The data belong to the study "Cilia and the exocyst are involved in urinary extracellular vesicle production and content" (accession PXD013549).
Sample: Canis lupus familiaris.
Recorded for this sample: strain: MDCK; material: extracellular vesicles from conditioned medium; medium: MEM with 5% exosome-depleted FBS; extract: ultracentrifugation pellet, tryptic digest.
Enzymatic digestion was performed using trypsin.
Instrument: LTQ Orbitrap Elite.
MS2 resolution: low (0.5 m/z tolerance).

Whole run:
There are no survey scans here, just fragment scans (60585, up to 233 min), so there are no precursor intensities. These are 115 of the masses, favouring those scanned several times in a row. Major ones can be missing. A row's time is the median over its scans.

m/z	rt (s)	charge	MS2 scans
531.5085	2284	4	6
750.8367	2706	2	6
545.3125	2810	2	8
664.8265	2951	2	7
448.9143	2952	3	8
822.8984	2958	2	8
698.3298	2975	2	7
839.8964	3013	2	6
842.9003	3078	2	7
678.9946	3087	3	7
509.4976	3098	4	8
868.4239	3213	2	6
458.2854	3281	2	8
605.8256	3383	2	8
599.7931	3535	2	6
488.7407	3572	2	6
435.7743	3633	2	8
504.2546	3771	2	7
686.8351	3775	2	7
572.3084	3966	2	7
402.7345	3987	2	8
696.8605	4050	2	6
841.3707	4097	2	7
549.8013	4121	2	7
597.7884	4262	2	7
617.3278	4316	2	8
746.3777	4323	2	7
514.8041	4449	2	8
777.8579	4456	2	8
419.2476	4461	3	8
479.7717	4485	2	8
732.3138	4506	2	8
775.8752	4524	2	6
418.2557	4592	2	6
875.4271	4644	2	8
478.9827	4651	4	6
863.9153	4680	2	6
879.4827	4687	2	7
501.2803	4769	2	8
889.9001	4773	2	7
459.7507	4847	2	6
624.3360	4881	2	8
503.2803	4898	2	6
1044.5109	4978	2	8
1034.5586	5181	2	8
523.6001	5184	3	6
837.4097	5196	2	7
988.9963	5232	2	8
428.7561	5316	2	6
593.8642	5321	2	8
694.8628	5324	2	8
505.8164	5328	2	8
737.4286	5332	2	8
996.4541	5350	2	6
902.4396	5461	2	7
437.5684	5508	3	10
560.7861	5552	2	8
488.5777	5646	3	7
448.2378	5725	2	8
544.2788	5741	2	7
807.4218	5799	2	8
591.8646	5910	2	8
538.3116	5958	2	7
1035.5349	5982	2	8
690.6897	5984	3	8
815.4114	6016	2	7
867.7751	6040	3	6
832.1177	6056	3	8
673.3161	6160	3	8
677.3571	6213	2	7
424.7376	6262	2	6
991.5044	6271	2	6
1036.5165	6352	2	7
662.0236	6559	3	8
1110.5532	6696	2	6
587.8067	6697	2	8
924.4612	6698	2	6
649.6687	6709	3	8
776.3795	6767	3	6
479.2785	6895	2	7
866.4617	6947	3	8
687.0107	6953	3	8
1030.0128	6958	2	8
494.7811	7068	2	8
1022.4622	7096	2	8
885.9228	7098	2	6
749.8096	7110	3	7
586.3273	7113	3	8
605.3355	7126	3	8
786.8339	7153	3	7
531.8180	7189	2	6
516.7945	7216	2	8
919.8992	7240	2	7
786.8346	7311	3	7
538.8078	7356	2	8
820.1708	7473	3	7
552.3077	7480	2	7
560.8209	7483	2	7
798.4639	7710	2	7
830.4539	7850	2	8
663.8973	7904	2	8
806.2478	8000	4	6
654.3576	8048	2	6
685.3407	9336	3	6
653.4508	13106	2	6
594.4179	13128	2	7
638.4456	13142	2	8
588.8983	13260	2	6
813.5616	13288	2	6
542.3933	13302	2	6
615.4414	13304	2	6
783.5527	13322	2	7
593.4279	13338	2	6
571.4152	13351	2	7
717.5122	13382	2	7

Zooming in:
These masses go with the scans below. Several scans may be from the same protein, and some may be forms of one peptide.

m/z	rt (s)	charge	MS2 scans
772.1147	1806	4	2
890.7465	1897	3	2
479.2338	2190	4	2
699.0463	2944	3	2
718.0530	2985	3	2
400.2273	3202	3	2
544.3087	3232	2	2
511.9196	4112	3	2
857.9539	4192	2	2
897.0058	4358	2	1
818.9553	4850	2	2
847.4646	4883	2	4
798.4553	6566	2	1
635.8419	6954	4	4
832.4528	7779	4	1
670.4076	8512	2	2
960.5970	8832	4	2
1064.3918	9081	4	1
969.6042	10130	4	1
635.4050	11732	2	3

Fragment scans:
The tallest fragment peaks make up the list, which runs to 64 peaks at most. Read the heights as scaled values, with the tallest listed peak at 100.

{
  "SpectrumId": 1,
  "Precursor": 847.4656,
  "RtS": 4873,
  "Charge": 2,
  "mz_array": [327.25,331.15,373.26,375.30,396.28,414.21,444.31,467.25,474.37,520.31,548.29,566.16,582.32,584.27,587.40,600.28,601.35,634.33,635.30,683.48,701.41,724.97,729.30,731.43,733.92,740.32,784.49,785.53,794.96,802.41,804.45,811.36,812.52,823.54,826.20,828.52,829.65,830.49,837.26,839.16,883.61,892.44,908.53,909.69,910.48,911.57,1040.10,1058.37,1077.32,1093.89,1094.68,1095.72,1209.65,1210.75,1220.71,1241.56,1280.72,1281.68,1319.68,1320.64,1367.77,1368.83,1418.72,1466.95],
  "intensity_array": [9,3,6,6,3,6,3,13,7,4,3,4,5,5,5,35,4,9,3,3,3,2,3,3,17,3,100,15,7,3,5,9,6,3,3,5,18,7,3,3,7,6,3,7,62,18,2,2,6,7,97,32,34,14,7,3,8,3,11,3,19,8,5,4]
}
Ion assignments:
375.30,y3
474.37,y4
784.49,y7
883.61,y8
1094.68,y10
1209.65,y11
1280.72,y12
1367.77,y13
1466.95,y14
733.92,y14 2+
327.25,b3
414.21,b4
600.28,b6
811.36,b8
910.48,b9
1220.71,b12
1319.68,b13
1418.72,b14
396.28,b4-H2O
467.25,b5-H2O
582.32,b6-H2O
892.44,b9-H2O
601.35,b6 isotope
785.53,y7 isotope
911.57,b9 isotope
1095.72,y10 isotope
1210.75,y11 isotope
1281.68,y12 isotope
1320.64,b13 isotope
1368.83,y13 isotope
Suggested sequence: [+57.0215]-VAVSADPNVPNVVVTR
Estimated confidence: likely

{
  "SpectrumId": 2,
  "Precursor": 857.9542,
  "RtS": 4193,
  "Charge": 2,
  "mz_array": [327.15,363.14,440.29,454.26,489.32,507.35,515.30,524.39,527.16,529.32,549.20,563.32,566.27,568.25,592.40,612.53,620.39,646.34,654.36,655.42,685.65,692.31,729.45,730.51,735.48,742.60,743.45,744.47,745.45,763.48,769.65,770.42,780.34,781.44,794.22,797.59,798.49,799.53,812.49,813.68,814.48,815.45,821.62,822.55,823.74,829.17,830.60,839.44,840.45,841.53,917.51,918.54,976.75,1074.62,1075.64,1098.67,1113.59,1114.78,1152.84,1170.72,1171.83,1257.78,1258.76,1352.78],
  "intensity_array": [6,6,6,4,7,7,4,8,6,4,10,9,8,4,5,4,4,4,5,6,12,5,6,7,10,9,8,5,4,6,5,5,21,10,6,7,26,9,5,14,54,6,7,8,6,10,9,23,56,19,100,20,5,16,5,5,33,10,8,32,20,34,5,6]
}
Ion assignments:
363.14,y3
563.32,y5
763.48,y7
917.51,y9
1113.59,y11
1170.72,y12
1257.78,y13
798.49,b8
327.15,b3-H2O
440.29,b4-H2O
780.34,b8-H2O
799.53,b8 isotope
918.54,y9 isotope
1114.78,y11 isotope
1171.83,y12 isotope
1258.76,y13 isotope
Suggested sequence: ESQISGPVPGTVTVTSR
Estimated confidence: confident

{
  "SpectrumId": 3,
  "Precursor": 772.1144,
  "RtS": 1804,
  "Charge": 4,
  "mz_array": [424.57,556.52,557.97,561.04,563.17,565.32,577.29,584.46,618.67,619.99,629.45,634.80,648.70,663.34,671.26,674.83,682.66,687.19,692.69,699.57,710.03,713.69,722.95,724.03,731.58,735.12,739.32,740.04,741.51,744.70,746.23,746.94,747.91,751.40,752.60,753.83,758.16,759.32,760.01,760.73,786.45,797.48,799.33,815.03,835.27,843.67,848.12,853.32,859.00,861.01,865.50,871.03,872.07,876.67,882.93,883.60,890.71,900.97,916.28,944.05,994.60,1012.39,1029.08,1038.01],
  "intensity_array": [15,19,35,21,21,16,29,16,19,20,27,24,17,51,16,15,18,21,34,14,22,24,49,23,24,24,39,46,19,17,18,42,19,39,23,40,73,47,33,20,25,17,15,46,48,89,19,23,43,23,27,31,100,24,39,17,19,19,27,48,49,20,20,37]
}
Ion assignments:
944.05,y24 2+
994.60,y25 2+
1038.01,y26 2+
692.69,y26 3+
835.27,y31 3+
859.00,y32 3+
741.51,b9
883.60,b11
797.48,y7-H2O
565.32,b7-H2O
865.50,b11-H2O
758.16,b19 2+ or y18 2+
786.45,y19 2+ or b20 2+
815.03,y20 2+ or b21 2+
843.67,y21 2+ or b22 2+
872.07,y22 2+ or b23 2+
Suggested sequence: AGPNTAAGTAAQSTGSGGGGGGGGGGGGGGERPKEASK
Estimated confidence: probable

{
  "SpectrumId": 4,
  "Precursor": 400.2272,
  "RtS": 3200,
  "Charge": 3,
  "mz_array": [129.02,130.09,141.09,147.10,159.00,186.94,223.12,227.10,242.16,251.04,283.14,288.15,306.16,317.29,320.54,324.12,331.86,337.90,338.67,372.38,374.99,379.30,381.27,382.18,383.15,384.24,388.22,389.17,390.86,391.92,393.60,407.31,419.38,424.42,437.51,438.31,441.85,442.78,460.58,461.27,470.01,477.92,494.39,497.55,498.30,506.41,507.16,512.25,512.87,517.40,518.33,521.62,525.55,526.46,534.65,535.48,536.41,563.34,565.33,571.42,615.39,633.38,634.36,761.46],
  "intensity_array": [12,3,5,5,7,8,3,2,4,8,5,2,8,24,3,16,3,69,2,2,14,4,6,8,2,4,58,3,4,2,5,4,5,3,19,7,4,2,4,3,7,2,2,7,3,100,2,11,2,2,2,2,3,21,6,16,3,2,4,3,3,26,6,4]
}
Ion assignments:
147.10,y1
407.31,y3
633.38,y5
317.29,y5 2+
761.46,y6
506.41,y8 2+
337.90,y8 3+
324.12,b3
565.33,b5
283.14,b5 2+
526.46,b9 2+
129.02,y1-H2O
242.16,y2-H2O
306.16,b3-H2O
634.36,y5 isotope
Suggested sequence: GEHLKPEFLK selected as M+1
Estimated confidence: confident

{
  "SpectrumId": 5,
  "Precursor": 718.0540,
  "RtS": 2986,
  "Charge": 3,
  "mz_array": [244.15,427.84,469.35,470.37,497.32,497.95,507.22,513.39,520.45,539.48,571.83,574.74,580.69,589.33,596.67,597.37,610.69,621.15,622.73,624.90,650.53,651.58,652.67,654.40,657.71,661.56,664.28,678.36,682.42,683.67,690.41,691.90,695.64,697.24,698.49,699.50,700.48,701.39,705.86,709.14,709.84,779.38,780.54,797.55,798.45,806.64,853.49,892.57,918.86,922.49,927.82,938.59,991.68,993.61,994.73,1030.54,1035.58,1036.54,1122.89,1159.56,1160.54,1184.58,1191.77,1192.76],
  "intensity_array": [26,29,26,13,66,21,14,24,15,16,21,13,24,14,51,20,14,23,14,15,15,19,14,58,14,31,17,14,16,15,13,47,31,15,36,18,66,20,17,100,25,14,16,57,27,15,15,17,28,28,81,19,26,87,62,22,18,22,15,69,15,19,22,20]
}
Ion assignments:
244.15,y2
469.35,y4
597.37,y5
698.49,y6
797.55,y7
993.61,y9
497.32,y9 2+
806.64,y14 2+
927.82,y16 2+
991.68,y17 2+
661.56,y17 3+
1030.54,b8
1159.56,b9
678.36,b11 2+
853.49,b7-NH3
513.39,a4
699.50,y6 isotope
798.45,y7 isotope
994.73,y9 isotope
1160.54,b9 isotope
Suggested sequence: [+57.0215]-IKELNNTC[+57.0215]EPVVTQPKPK
Estimated confidence: likely
Not ruled out: IK[+57.0215]ELNNTC[+57.0215]EPVVTQPKPK (unlikely)
Too few site-determining ions to place the modification firmly.

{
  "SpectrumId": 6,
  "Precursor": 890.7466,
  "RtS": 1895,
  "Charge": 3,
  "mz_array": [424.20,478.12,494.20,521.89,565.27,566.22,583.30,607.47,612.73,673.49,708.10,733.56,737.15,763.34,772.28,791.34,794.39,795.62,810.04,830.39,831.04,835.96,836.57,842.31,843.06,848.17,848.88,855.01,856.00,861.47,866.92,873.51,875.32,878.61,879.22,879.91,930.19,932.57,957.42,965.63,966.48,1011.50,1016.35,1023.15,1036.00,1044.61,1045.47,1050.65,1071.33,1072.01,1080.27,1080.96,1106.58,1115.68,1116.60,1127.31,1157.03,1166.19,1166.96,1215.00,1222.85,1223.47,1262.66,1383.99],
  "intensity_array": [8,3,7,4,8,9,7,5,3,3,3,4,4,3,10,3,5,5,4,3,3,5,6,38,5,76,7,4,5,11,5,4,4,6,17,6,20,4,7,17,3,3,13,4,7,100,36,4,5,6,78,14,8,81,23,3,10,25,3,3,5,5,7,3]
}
Ion assignments:
708.10,y19 2+
830.39,y22 2+
930.19,y24 2+
965.63,y25 2+
1016.35,y26 2+
1044.61,y27 2+
1080.27,y28 2+
1115.68,y29 2+
1166.19,y30 2+
848.17,y32 3+
583.30,b7
1011.50,b12
1106.58,y29-H2O 2+
1157.03,y30-H2O 2+
494.20,b6-H2O
565.27,b7-H2O
566.22,b7-NH3
794.39,b10-H2O
424.20,b5-NH3 or y17 3+
842.31,y32-H2O 3+ or b33 3+
Suggested sequence: AGPNTAAGTAAQSTGSGGGGGGGGGGGGGGERPK
Estimated confidence: probable

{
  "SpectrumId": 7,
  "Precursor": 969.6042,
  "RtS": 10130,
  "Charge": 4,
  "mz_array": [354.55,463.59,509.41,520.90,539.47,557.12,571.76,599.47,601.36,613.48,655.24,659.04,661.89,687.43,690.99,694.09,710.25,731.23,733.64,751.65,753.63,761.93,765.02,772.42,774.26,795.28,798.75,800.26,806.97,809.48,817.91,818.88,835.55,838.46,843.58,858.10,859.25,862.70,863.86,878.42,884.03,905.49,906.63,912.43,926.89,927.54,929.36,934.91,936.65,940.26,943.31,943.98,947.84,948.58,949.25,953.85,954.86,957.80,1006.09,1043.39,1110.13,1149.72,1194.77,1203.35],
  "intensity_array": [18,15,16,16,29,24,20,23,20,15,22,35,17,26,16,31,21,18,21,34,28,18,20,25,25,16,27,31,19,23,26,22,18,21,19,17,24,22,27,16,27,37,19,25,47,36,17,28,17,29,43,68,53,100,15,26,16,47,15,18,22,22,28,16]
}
Ion assignments: none
Suggested sequence: no confident match

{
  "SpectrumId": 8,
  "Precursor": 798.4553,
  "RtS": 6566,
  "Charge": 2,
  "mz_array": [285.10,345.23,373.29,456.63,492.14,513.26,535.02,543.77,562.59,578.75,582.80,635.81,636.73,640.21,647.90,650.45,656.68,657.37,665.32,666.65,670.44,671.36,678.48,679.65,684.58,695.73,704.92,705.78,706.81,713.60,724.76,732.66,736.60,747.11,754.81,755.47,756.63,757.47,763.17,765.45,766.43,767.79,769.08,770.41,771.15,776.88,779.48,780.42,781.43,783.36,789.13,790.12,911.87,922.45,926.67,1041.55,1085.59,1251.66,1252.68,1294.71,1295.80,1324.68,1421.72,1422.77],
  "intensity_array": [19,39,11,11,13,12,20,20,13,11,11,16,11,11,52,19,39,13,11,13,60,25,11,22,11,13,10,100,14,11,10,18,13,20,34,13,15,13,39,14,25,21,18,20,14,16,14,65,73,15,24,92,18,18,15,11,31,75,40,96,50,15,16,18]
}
Ion assignments:
345.23,y3
670.44,y6
656.68,y11 2+
285.10,b3
657.37,b6
770.41,b7
1251.66,b11
1421.72,b13
1294.71,y11-NH3
640.21,b6-NH3
671.36,y6 isotope
1252.68,b11 isotope
1295.80,y11-NH3 isotope
Suggested sequence: NGIPFQLRPVELGR
Estimated confidence: probable

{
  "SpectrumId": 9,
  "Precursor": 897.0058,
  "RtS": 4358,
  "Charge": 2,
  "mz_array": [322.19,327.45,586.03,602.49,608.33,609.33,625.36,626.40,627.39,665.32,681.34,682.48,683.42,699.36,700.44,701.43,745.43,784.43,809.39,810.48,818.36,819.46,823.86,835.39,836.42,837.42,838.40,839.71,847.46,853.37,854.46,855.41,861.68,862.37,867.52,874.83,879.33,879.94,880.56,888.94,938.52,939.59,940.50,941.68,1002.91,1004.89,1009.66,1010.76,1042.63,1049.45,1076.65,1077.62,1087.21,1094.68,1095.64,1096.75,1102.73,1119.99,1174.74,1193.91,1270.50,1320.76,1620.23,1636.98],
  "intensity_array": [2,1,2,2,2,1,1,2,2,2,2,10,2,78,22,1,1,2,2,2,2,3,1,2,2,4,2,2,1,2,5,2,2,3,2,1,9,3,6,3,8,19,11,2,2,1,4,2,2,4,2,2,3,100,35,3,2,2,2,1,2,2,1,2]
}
Ion assignments:
1094.68,y10
699.36,b7
1009.66,b10
681.34,b7-H2O
682.48,b7-NH3
683.42,b7-NH3 isotope
700.44,b7 isotope
1010.76,b10 isotope
1095.64,y10 isotope
Suggested sequence: RVAVSADPNVPNVVVTR
Estimated confidence: likely

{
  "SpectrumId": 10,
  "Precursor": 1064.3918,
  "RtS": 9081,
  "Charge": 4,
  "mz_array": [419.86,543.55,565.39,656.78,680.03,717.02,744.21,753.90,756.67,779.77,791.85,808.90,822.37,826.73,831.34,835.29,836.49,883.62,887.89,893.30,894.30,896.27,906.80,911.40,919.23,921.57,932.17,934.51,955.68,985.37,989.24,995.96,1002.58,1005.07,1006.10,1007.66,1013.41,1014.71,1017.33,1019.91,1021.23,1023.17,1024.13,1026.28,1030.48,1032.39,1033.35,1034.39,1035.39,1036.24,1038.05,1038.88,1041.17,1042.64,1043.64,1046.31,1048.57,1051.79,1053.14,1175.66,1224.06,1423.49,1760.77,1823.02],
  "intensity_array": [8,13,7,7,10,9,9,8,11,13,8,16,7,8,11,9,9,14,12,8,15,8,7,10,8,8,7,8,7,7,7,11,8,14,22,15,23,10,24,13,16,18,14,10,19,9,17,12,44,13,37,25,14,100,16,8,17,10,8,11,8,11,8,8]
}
Ion assignments: none
Suggested sequence: unknown

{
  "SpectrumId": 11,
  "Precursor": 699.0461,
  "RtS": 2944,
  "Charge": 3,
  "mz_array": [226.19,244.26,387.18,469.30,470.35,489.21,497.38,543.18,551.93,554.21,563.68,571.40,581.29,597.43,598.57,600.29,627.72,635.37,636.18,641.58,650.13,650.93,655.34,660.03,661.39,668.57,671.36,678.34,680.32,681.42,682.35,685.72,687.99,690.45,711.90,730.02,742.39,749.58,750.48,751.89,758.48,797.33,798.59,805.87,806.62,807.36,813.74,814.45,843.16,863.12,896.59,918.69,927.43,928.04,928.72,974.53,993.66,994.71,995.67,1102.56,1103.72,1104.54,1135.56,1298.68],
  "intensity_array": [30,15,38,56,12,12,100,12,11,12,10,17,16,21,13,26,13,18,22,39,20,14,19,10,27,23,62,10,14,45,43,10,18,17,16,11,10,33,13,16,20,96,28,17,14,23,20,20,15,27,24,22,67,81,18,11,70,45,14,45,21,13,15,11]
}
Ion assignments:
244.26,y2
469.30,y4
597.43,y5
896.59,y8
993.66,y9
497.38,y9 2+
749.58,y13 2+
806.62,y14 2+
863.12,y15 2+
927.43,y16 2+
1102.56,b9
551.93,b9 2+
600.29,b10 2+
1298.68,b11
650.13,b11 2+
226.19,y2-H2O
681.42,y6-NH3
690.45,b12-H2O 2+
470.35,y4 isotope
994.71,y9 isotope
1103.72,b9 isotope
Suggested sequence: IKELNNTC[+57.0215]EPVVTQPKPK
Estimated confidence: confident

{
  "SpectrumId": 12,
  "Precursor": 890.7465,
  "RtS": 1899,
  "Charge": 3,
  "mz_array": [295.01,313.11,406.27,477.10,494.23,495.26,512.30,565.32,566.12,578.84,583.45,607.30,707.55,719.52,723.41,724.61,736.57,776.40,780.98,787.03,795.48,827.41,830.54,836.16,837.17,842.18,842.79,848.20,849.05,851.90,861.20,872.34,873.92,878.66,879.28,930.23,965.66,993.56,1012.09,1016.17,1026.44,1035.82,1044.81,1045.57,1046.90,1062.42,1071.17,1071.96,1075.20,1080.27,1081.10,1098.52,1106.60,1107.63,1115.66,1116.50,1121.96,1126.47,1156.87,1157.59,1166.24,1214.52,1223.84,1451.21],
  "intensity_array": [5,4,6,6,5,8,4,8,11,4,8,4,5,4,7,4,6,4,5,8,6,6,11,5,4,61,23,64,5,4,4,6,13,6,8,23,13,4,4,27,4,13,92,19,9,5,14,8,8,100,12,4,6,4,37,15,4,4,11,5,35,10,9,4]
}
Same precursor as scan 6 and at about the same time. Recurring here: that scan's y24 2+, y25 2+, y26 2+, y27 2+, y28 2+, y29 2+, y30 2+ and y32 3+.
Ion assignments:
578.84,y15 2+
607.30,y16 2+
736.57,y20 2+
787.03,y21 2+
830.54,y22 2+
930.23,y24 2+
965.66,y25 2+
1016.17,y26 2+
1044.81,y27 2+
1080.27,y28 2+
1115.66,y29 2+
1166.24,y30 2+
848.20,y32 3+
583.45,b7
1098.52,b13
494.23,b6-H2O
495.26,b6-NH3
565.32,b7-H2O
566.12,b7-NH3
723.41,b9-H2O
993.56,b12-H2O
1062.42,b30-H2O 2+
842.18,y32-H2O 3+ or b33 3+
1035.82,y27-H2O 2+ or y27-NH3 2+
1071.17,y28-H2O 2+ or b30 2+
Suggested sequence: AGPNTAAGTAAQSTGSGGGGGGGGGGGGGGERPK
Estimated confidence: probable

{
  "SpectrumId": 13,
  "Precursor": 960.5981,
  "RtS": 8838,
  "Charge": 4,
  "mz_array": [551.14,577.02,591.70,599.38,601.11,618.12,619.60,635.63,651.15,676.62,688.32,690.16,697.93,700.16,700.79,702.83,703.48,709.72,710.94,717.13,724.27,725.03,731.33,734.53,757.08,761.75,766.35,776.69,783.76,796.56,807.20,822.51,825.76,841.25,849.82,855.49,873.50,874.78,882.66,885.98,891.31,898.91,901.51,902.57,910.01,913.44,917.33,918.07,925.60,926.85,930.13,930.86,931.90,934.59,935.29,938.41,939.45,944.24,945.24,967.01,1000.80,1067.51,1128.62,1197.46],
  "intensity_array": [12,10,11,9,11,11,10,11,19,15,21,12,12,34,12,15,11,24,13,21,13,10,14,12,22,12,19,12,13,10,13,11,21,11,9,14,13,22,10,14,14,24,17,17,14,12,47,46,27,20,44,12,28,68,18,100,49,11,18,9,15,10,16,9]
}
Ion assignments: none
Suggested sequence: unidentified

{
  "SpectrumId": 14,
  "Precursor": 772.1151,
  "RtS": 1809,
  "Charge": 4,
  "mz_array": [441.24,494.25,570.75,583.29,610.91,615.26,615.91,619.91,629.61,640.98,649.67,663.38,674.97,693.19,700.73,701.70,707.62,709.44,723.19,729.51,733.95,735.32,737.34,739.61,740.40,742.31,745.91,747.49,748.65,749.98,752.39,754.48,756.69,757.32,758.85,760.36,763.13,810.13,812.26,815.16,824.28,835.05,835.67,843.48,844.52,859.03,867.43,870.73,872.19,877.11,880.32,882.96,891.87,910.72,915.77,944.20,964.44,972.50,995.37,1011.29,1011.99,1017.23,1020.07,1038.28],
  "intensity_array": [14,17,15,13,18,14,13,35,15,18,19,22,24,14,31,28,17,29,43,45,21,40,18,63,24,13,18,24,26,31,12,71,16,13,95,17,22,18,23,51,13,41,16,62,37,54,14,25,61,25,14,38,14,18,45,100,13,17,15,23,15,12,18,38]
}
Ion assignments:
815.16,y7
944.20,y8
615.26,y13 2+
1038.28,y26 2+
758.85,y28 3+
835.05,y31 3+
812.26,b10
1011.29,b12
700.73,y16 2+ or b17 2+
843.48,y21 2+ or b22 2+
872.19,y22 2+ or b23 2+
Suggested sequence: AGPNTAAGTAAQSTGSGGGGGGGGGGGGGGERPKEASK
Estimated confidence: probable

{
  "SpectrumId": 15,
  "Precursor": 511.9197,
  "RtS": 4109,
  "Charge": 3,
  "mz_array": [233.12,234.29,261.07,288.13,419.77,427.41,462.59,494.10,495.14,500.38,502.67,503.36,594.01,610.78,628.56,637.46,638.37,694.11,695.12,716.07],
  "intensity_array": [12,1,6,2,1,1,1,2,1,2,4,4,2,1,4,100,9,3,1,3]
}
Ion assignments:
594.01,y9 2+
637.46,y10 2+
694.11,y11 2+
261.07,b2
233.12,a2
Suggested sequence: FISEQDHQNFLR
Estimated confidence: probable

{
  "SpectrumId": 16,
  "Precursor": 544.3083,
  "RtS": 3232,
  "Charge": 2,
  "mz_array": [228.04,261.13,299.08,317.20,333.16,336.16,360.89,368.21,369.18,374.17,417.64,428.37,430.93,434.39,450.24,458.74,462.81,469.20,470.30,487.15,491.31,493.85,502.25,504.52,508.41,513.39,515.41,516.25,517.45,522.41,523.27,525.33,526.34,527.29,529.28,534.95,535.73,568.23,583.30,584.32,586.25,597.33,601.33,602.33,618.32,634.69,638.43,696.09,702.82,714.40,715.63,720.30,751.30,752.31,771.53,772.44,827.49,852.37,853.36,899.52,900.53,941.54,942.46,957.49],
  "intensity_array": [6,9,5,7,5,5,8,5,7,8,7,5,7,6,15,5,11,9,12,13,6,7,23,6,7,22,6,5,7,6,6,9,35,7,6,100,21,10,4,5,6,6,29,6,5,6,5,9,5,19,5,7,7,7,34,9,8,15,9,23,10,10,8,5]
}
Ion assignments:
261.13,y2
502.25,y4
601.33,y5
771.53,y7
899.52,y9
450.24,y9 2+
317.20,b4
487.15,b6
586.25,b7
827.49,b9
941.54,b10
583.30,y5-H2O
584.32,y5-NH3
228.04,b3-H2O
299.08,b4-H2O
469.20,b6-H2O
568.23,b7-H2O
374.17,y3 or b5
714.40,y6 or b8
534.95,prec-H2O 2+
602.33,y5 isotope
772.44,y7 isotope
900.53,y9 isotope
Suggested sequence: TSGAGLVQINK
Estimated confidence: confident

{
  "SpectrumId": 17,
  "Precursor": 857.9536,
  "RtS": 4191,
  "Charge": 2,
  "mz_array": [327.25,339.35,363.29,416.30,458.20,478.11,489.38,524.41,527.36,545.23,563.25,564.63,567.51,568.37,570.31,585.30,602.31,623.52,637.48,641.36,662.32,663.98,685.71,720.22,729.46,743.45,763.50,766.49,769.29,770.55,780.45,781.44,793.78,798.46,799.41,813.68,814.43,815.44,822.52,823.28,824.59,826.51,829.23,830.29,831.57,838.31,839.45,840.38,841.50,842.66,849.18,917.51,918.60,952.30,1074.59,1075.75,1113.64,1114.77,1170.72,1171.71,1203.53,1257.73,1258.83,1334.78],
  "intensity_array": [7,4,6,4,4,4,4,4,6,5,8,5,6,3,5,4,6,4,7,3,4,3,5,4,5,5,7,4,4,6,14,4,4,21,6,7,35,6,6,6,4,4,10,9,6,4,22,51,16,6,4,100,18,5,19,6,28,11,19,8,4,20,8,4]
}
Same precursor as scan 2 and at about the same time. Recurring here: that scan's b8, y3, y5, y7, y9, y11, y12 and y13.
Ion assignments:
363.29,y3
563.25,y5
662.32,y6
763.50,y7
917.51,y9
1113.64,y11
1170.72,y12
1257.73,y13
458.20,b4
545.23,b5
602.31,b6
798.46,b8
327.25,b3-H2O
527.36,b5-H2O
585.30,b6-NH3
780.45,b8-H2O
1334.78,b14-H2O
799.41,b8 isotope
918.60,y9 isotope
1114.77,y11 isotope
1171.71,y12 isotope
1258.83,y13 isotope
Suggested sequence: ESQISGPVPGTVTVTSR
Estimated confidence: confident

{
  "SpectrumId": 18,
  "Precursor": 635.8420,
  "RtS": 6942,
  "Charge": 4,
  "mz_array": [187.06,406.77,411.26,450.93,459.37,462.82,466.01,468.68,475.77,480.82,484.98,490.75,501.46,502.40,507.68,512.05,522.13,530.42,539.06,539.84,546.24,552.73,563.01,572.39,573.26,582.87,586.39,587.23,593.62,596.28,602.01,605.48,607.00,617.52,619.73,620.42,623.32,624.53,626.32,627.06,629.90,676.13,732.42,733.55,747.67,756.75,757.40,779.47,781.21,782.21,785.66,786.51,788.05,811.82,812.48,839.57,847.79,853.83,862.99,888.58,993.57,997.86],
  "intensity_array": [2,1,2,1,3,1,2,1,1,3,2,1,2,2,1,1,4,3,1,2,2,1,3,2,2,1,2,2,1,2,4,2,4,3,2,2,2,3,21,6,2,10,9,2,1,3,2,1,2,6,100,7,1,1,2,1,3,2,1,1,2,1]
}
Ion assignments: none
Suggested sequence: no peptide assigned

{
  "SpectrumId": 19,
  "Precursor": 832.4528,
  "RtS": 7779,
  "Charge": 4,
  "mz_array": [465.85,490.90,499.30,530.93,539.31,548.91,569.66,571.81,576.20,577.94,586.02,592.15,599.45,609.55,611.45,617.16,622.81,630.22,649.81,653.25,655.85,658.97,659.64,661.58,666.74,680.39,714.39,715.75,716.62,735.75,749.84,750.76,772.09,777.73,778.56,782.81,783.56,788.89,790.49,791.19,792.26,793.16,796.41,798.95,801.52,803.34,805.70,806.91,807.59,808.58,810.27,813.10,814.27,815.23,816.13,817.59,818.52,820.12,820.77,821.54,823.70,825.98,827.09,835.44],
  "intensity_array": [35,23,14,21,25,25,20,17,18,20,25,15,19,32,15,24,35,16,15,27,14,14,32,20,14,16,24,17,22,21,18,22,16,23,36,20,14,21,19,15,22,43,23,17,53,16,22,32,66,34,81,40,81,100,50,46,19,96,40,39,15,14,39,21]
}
Ion assignments: none
Suggested sequence: no peptide assigned

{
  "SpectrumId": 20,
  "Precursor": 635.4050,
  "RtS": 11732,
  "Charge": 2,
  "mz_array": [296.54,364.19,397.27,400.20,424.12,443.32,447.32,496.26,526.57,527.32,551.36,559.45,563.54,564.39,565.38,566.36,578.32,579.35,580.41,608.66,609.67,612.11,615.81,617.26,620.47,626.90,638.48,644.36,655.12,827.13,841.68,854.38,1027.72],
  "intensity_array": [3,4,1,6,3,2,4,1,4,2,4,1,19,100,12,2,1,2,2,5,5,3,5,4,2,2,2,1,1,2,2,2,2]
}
Ion assignments: none
Suggested sequence: unknown

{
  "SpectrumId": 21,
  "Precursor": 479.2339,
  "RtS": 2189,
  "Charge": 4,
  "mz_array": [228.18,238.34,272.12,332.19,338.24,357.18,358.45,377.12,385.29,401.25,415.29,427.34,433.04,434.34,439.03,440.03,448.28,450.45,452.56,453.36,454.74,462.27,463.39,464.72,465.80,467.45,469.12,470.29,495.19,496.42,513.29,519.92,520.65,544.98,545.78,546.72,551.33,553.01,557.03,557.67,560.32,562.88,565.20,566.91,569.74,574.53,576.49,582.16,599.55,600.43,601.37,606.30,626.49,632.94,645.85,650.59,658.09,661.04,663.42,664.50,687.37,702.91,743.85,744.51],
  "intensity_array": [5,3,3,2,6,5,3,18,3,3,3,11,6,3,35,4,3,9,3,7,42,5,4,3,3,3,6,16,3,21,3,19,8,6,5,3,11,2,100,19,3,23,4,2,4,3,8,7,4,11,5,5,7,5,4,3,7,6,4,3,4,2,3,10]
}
Ion assignments:
338.24,y2
576.49,y4
663.42,y5
377.12,y10 3+
439.03,y12 3+
228.18,b2
600.43,b6
496.42,y9 2+ or y14 3+
601.37,b6 isotope
Suggested sequence: VKEAGDGEHGASLSTHYR
Estimated confidence: confident

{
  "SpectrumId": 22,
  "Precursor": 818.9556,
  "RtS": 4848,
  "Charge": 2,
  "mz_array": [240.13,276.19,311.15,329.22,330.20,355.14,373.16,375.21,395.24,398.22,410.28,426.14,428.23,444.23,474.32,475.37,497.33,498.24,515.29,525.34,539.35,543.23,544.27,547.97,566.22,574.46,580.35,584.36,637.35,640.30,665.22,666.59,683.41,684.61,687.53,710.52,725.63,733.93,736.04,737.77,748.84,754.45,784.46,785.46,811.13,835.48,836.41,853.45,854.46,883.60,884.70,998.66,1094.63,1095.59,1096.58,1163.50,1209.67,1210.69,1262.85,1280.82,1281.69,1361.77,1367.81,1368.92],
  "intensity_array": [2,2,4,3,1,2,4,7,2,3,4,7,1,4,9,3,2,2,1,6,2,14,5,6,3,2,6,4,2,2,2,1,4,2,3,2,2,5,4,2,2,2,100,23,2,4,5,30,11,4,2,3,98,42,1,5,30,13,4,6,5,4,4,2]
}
Ion assignments:
276.19,y2
375.21,y3
474.32,y4
687.53,y6
784.46,y7
883.60,y8
1094.63,y10
547.97,y10 2+
1209.67,y11
1280.82,y12
1367.81,y13
733.93,y14 2+
428.23,b5
543.23,b6
640.30,b7
754.45,b8
853.45,b9
1163.50,b12
1361.77,b14
410.28,b5-H2O
525.34,b6-H2O
835.48,b9-H2O
836.41,b9-NH3
329.22,a4
475.37,y4 isotope
544.27,b6 isotope
785.46,y7 isotope
854.46,b9 isotope
884.70,y8 isotope
1095.59,y10 isotope
1210.69,y11 isotope
1281.69,y12 isotope
1368.92,y13 isotope
Suggested sequence: VAVSADPNVPNVVVTR
Estimated confidence: confident

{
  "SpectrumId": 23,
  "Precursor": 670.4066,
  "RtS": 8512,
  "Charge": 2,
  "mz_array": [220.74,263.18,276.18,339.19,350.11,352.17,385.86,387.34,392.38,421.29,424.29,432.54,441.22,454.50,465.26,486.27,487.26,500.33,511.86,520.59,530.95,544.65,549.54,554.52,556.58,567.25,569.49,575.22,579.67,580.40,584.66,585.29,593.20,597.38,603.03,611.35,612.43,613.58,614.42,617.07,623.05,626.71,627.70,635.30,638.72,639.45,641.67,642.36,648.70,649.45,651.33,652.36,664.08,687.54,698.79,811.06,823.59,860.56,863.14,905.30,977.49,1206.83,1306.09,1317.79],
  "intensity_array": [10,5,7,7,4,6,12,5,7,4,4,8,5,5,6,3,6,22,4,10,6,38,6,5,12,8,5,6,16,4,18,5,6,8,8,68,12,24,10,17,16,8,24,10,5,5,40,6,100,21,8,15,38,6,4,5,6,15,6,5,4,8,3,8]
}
Ion assignments: none
Suggested sequence: no confident match

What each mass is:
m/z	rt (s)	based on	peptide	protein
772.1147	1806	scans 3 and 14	AGPNTAAGTAAQSTGSGGGGGGGGGGGGGGERPKEASK	KIF3C
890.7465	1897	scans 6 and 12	AGPNTAAGTAAQSTGSGGGGGGGGGGGGGGERPK	KIF3C
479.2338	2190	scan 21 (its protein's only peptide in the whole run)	VKEAGDGEHGASLSTHYR	FRMD8 (rests on one peptide)
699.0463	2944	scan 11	IKELNNTC[+57.0215]EPVVTQPKPK	HSPH1
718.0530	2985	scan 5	[+57.0215]-IKELNNTC[+57.0215]EPVVTQPKPK (site uncertain)	HSPH1
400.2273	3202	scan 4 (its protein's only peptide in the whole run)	GEHLKPEFLK selected as M+1	glutathione transferase (A0A8C0RRA9) (rests on one peptide)
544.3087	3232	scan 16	TSGAGLVQINK	M6PR
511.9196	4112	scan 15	FISEQDHQNFLR	HSPH1
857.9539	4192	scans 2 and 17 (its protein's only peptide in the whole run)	ESQISGPVPGTVTVTSR	NECTIN2 (rests on one peptide)
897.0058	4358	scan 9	RVAVSADPNVPNVVVTR (uncertain)	ARHGDIA, if the peptide is right
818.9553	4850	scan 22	VAVSADPNVPNVVVTR	ARHGDIA
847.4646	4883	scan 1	[+57.0215]-VAVSADPNVPNVVVTR (uncertain)	ARHGDIA, if the peptide is right
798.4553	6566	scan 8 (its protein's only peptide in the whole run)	NGIPFQLRPVELGR	glutathione transferase (A0A8C0RRA9) (rests on one peptide)
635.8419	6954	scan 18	not assigned	-
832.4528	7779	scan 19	not assigned	-
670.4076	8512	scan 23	not assigned	-
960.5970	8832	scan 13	not assigned	-
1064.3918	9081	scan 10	not assigned	-
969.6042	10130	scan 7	not assigned	-
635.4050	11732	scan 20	not assigned	-

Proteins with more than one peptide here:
- Scans 3, 6, 12 and 14: 2 peptides of Kinesin-like protein (KIF3C, A0A8C0M8A8). These scans cover residues 256-293 of its 794 residues.
- Scans 4 and 8: 2 peptides of glutathione transferase (LOC119877610, A0A8C0RRA9). These scans cover residues 24-47 of its 242 residues.
- Scans 5, 11 and 15: 2 peptides of Heat shock protein 105 kDa (HSPH1, A0A8C0PBA6). These scans cover residues 657-668 and 790-807 of its 859 residues.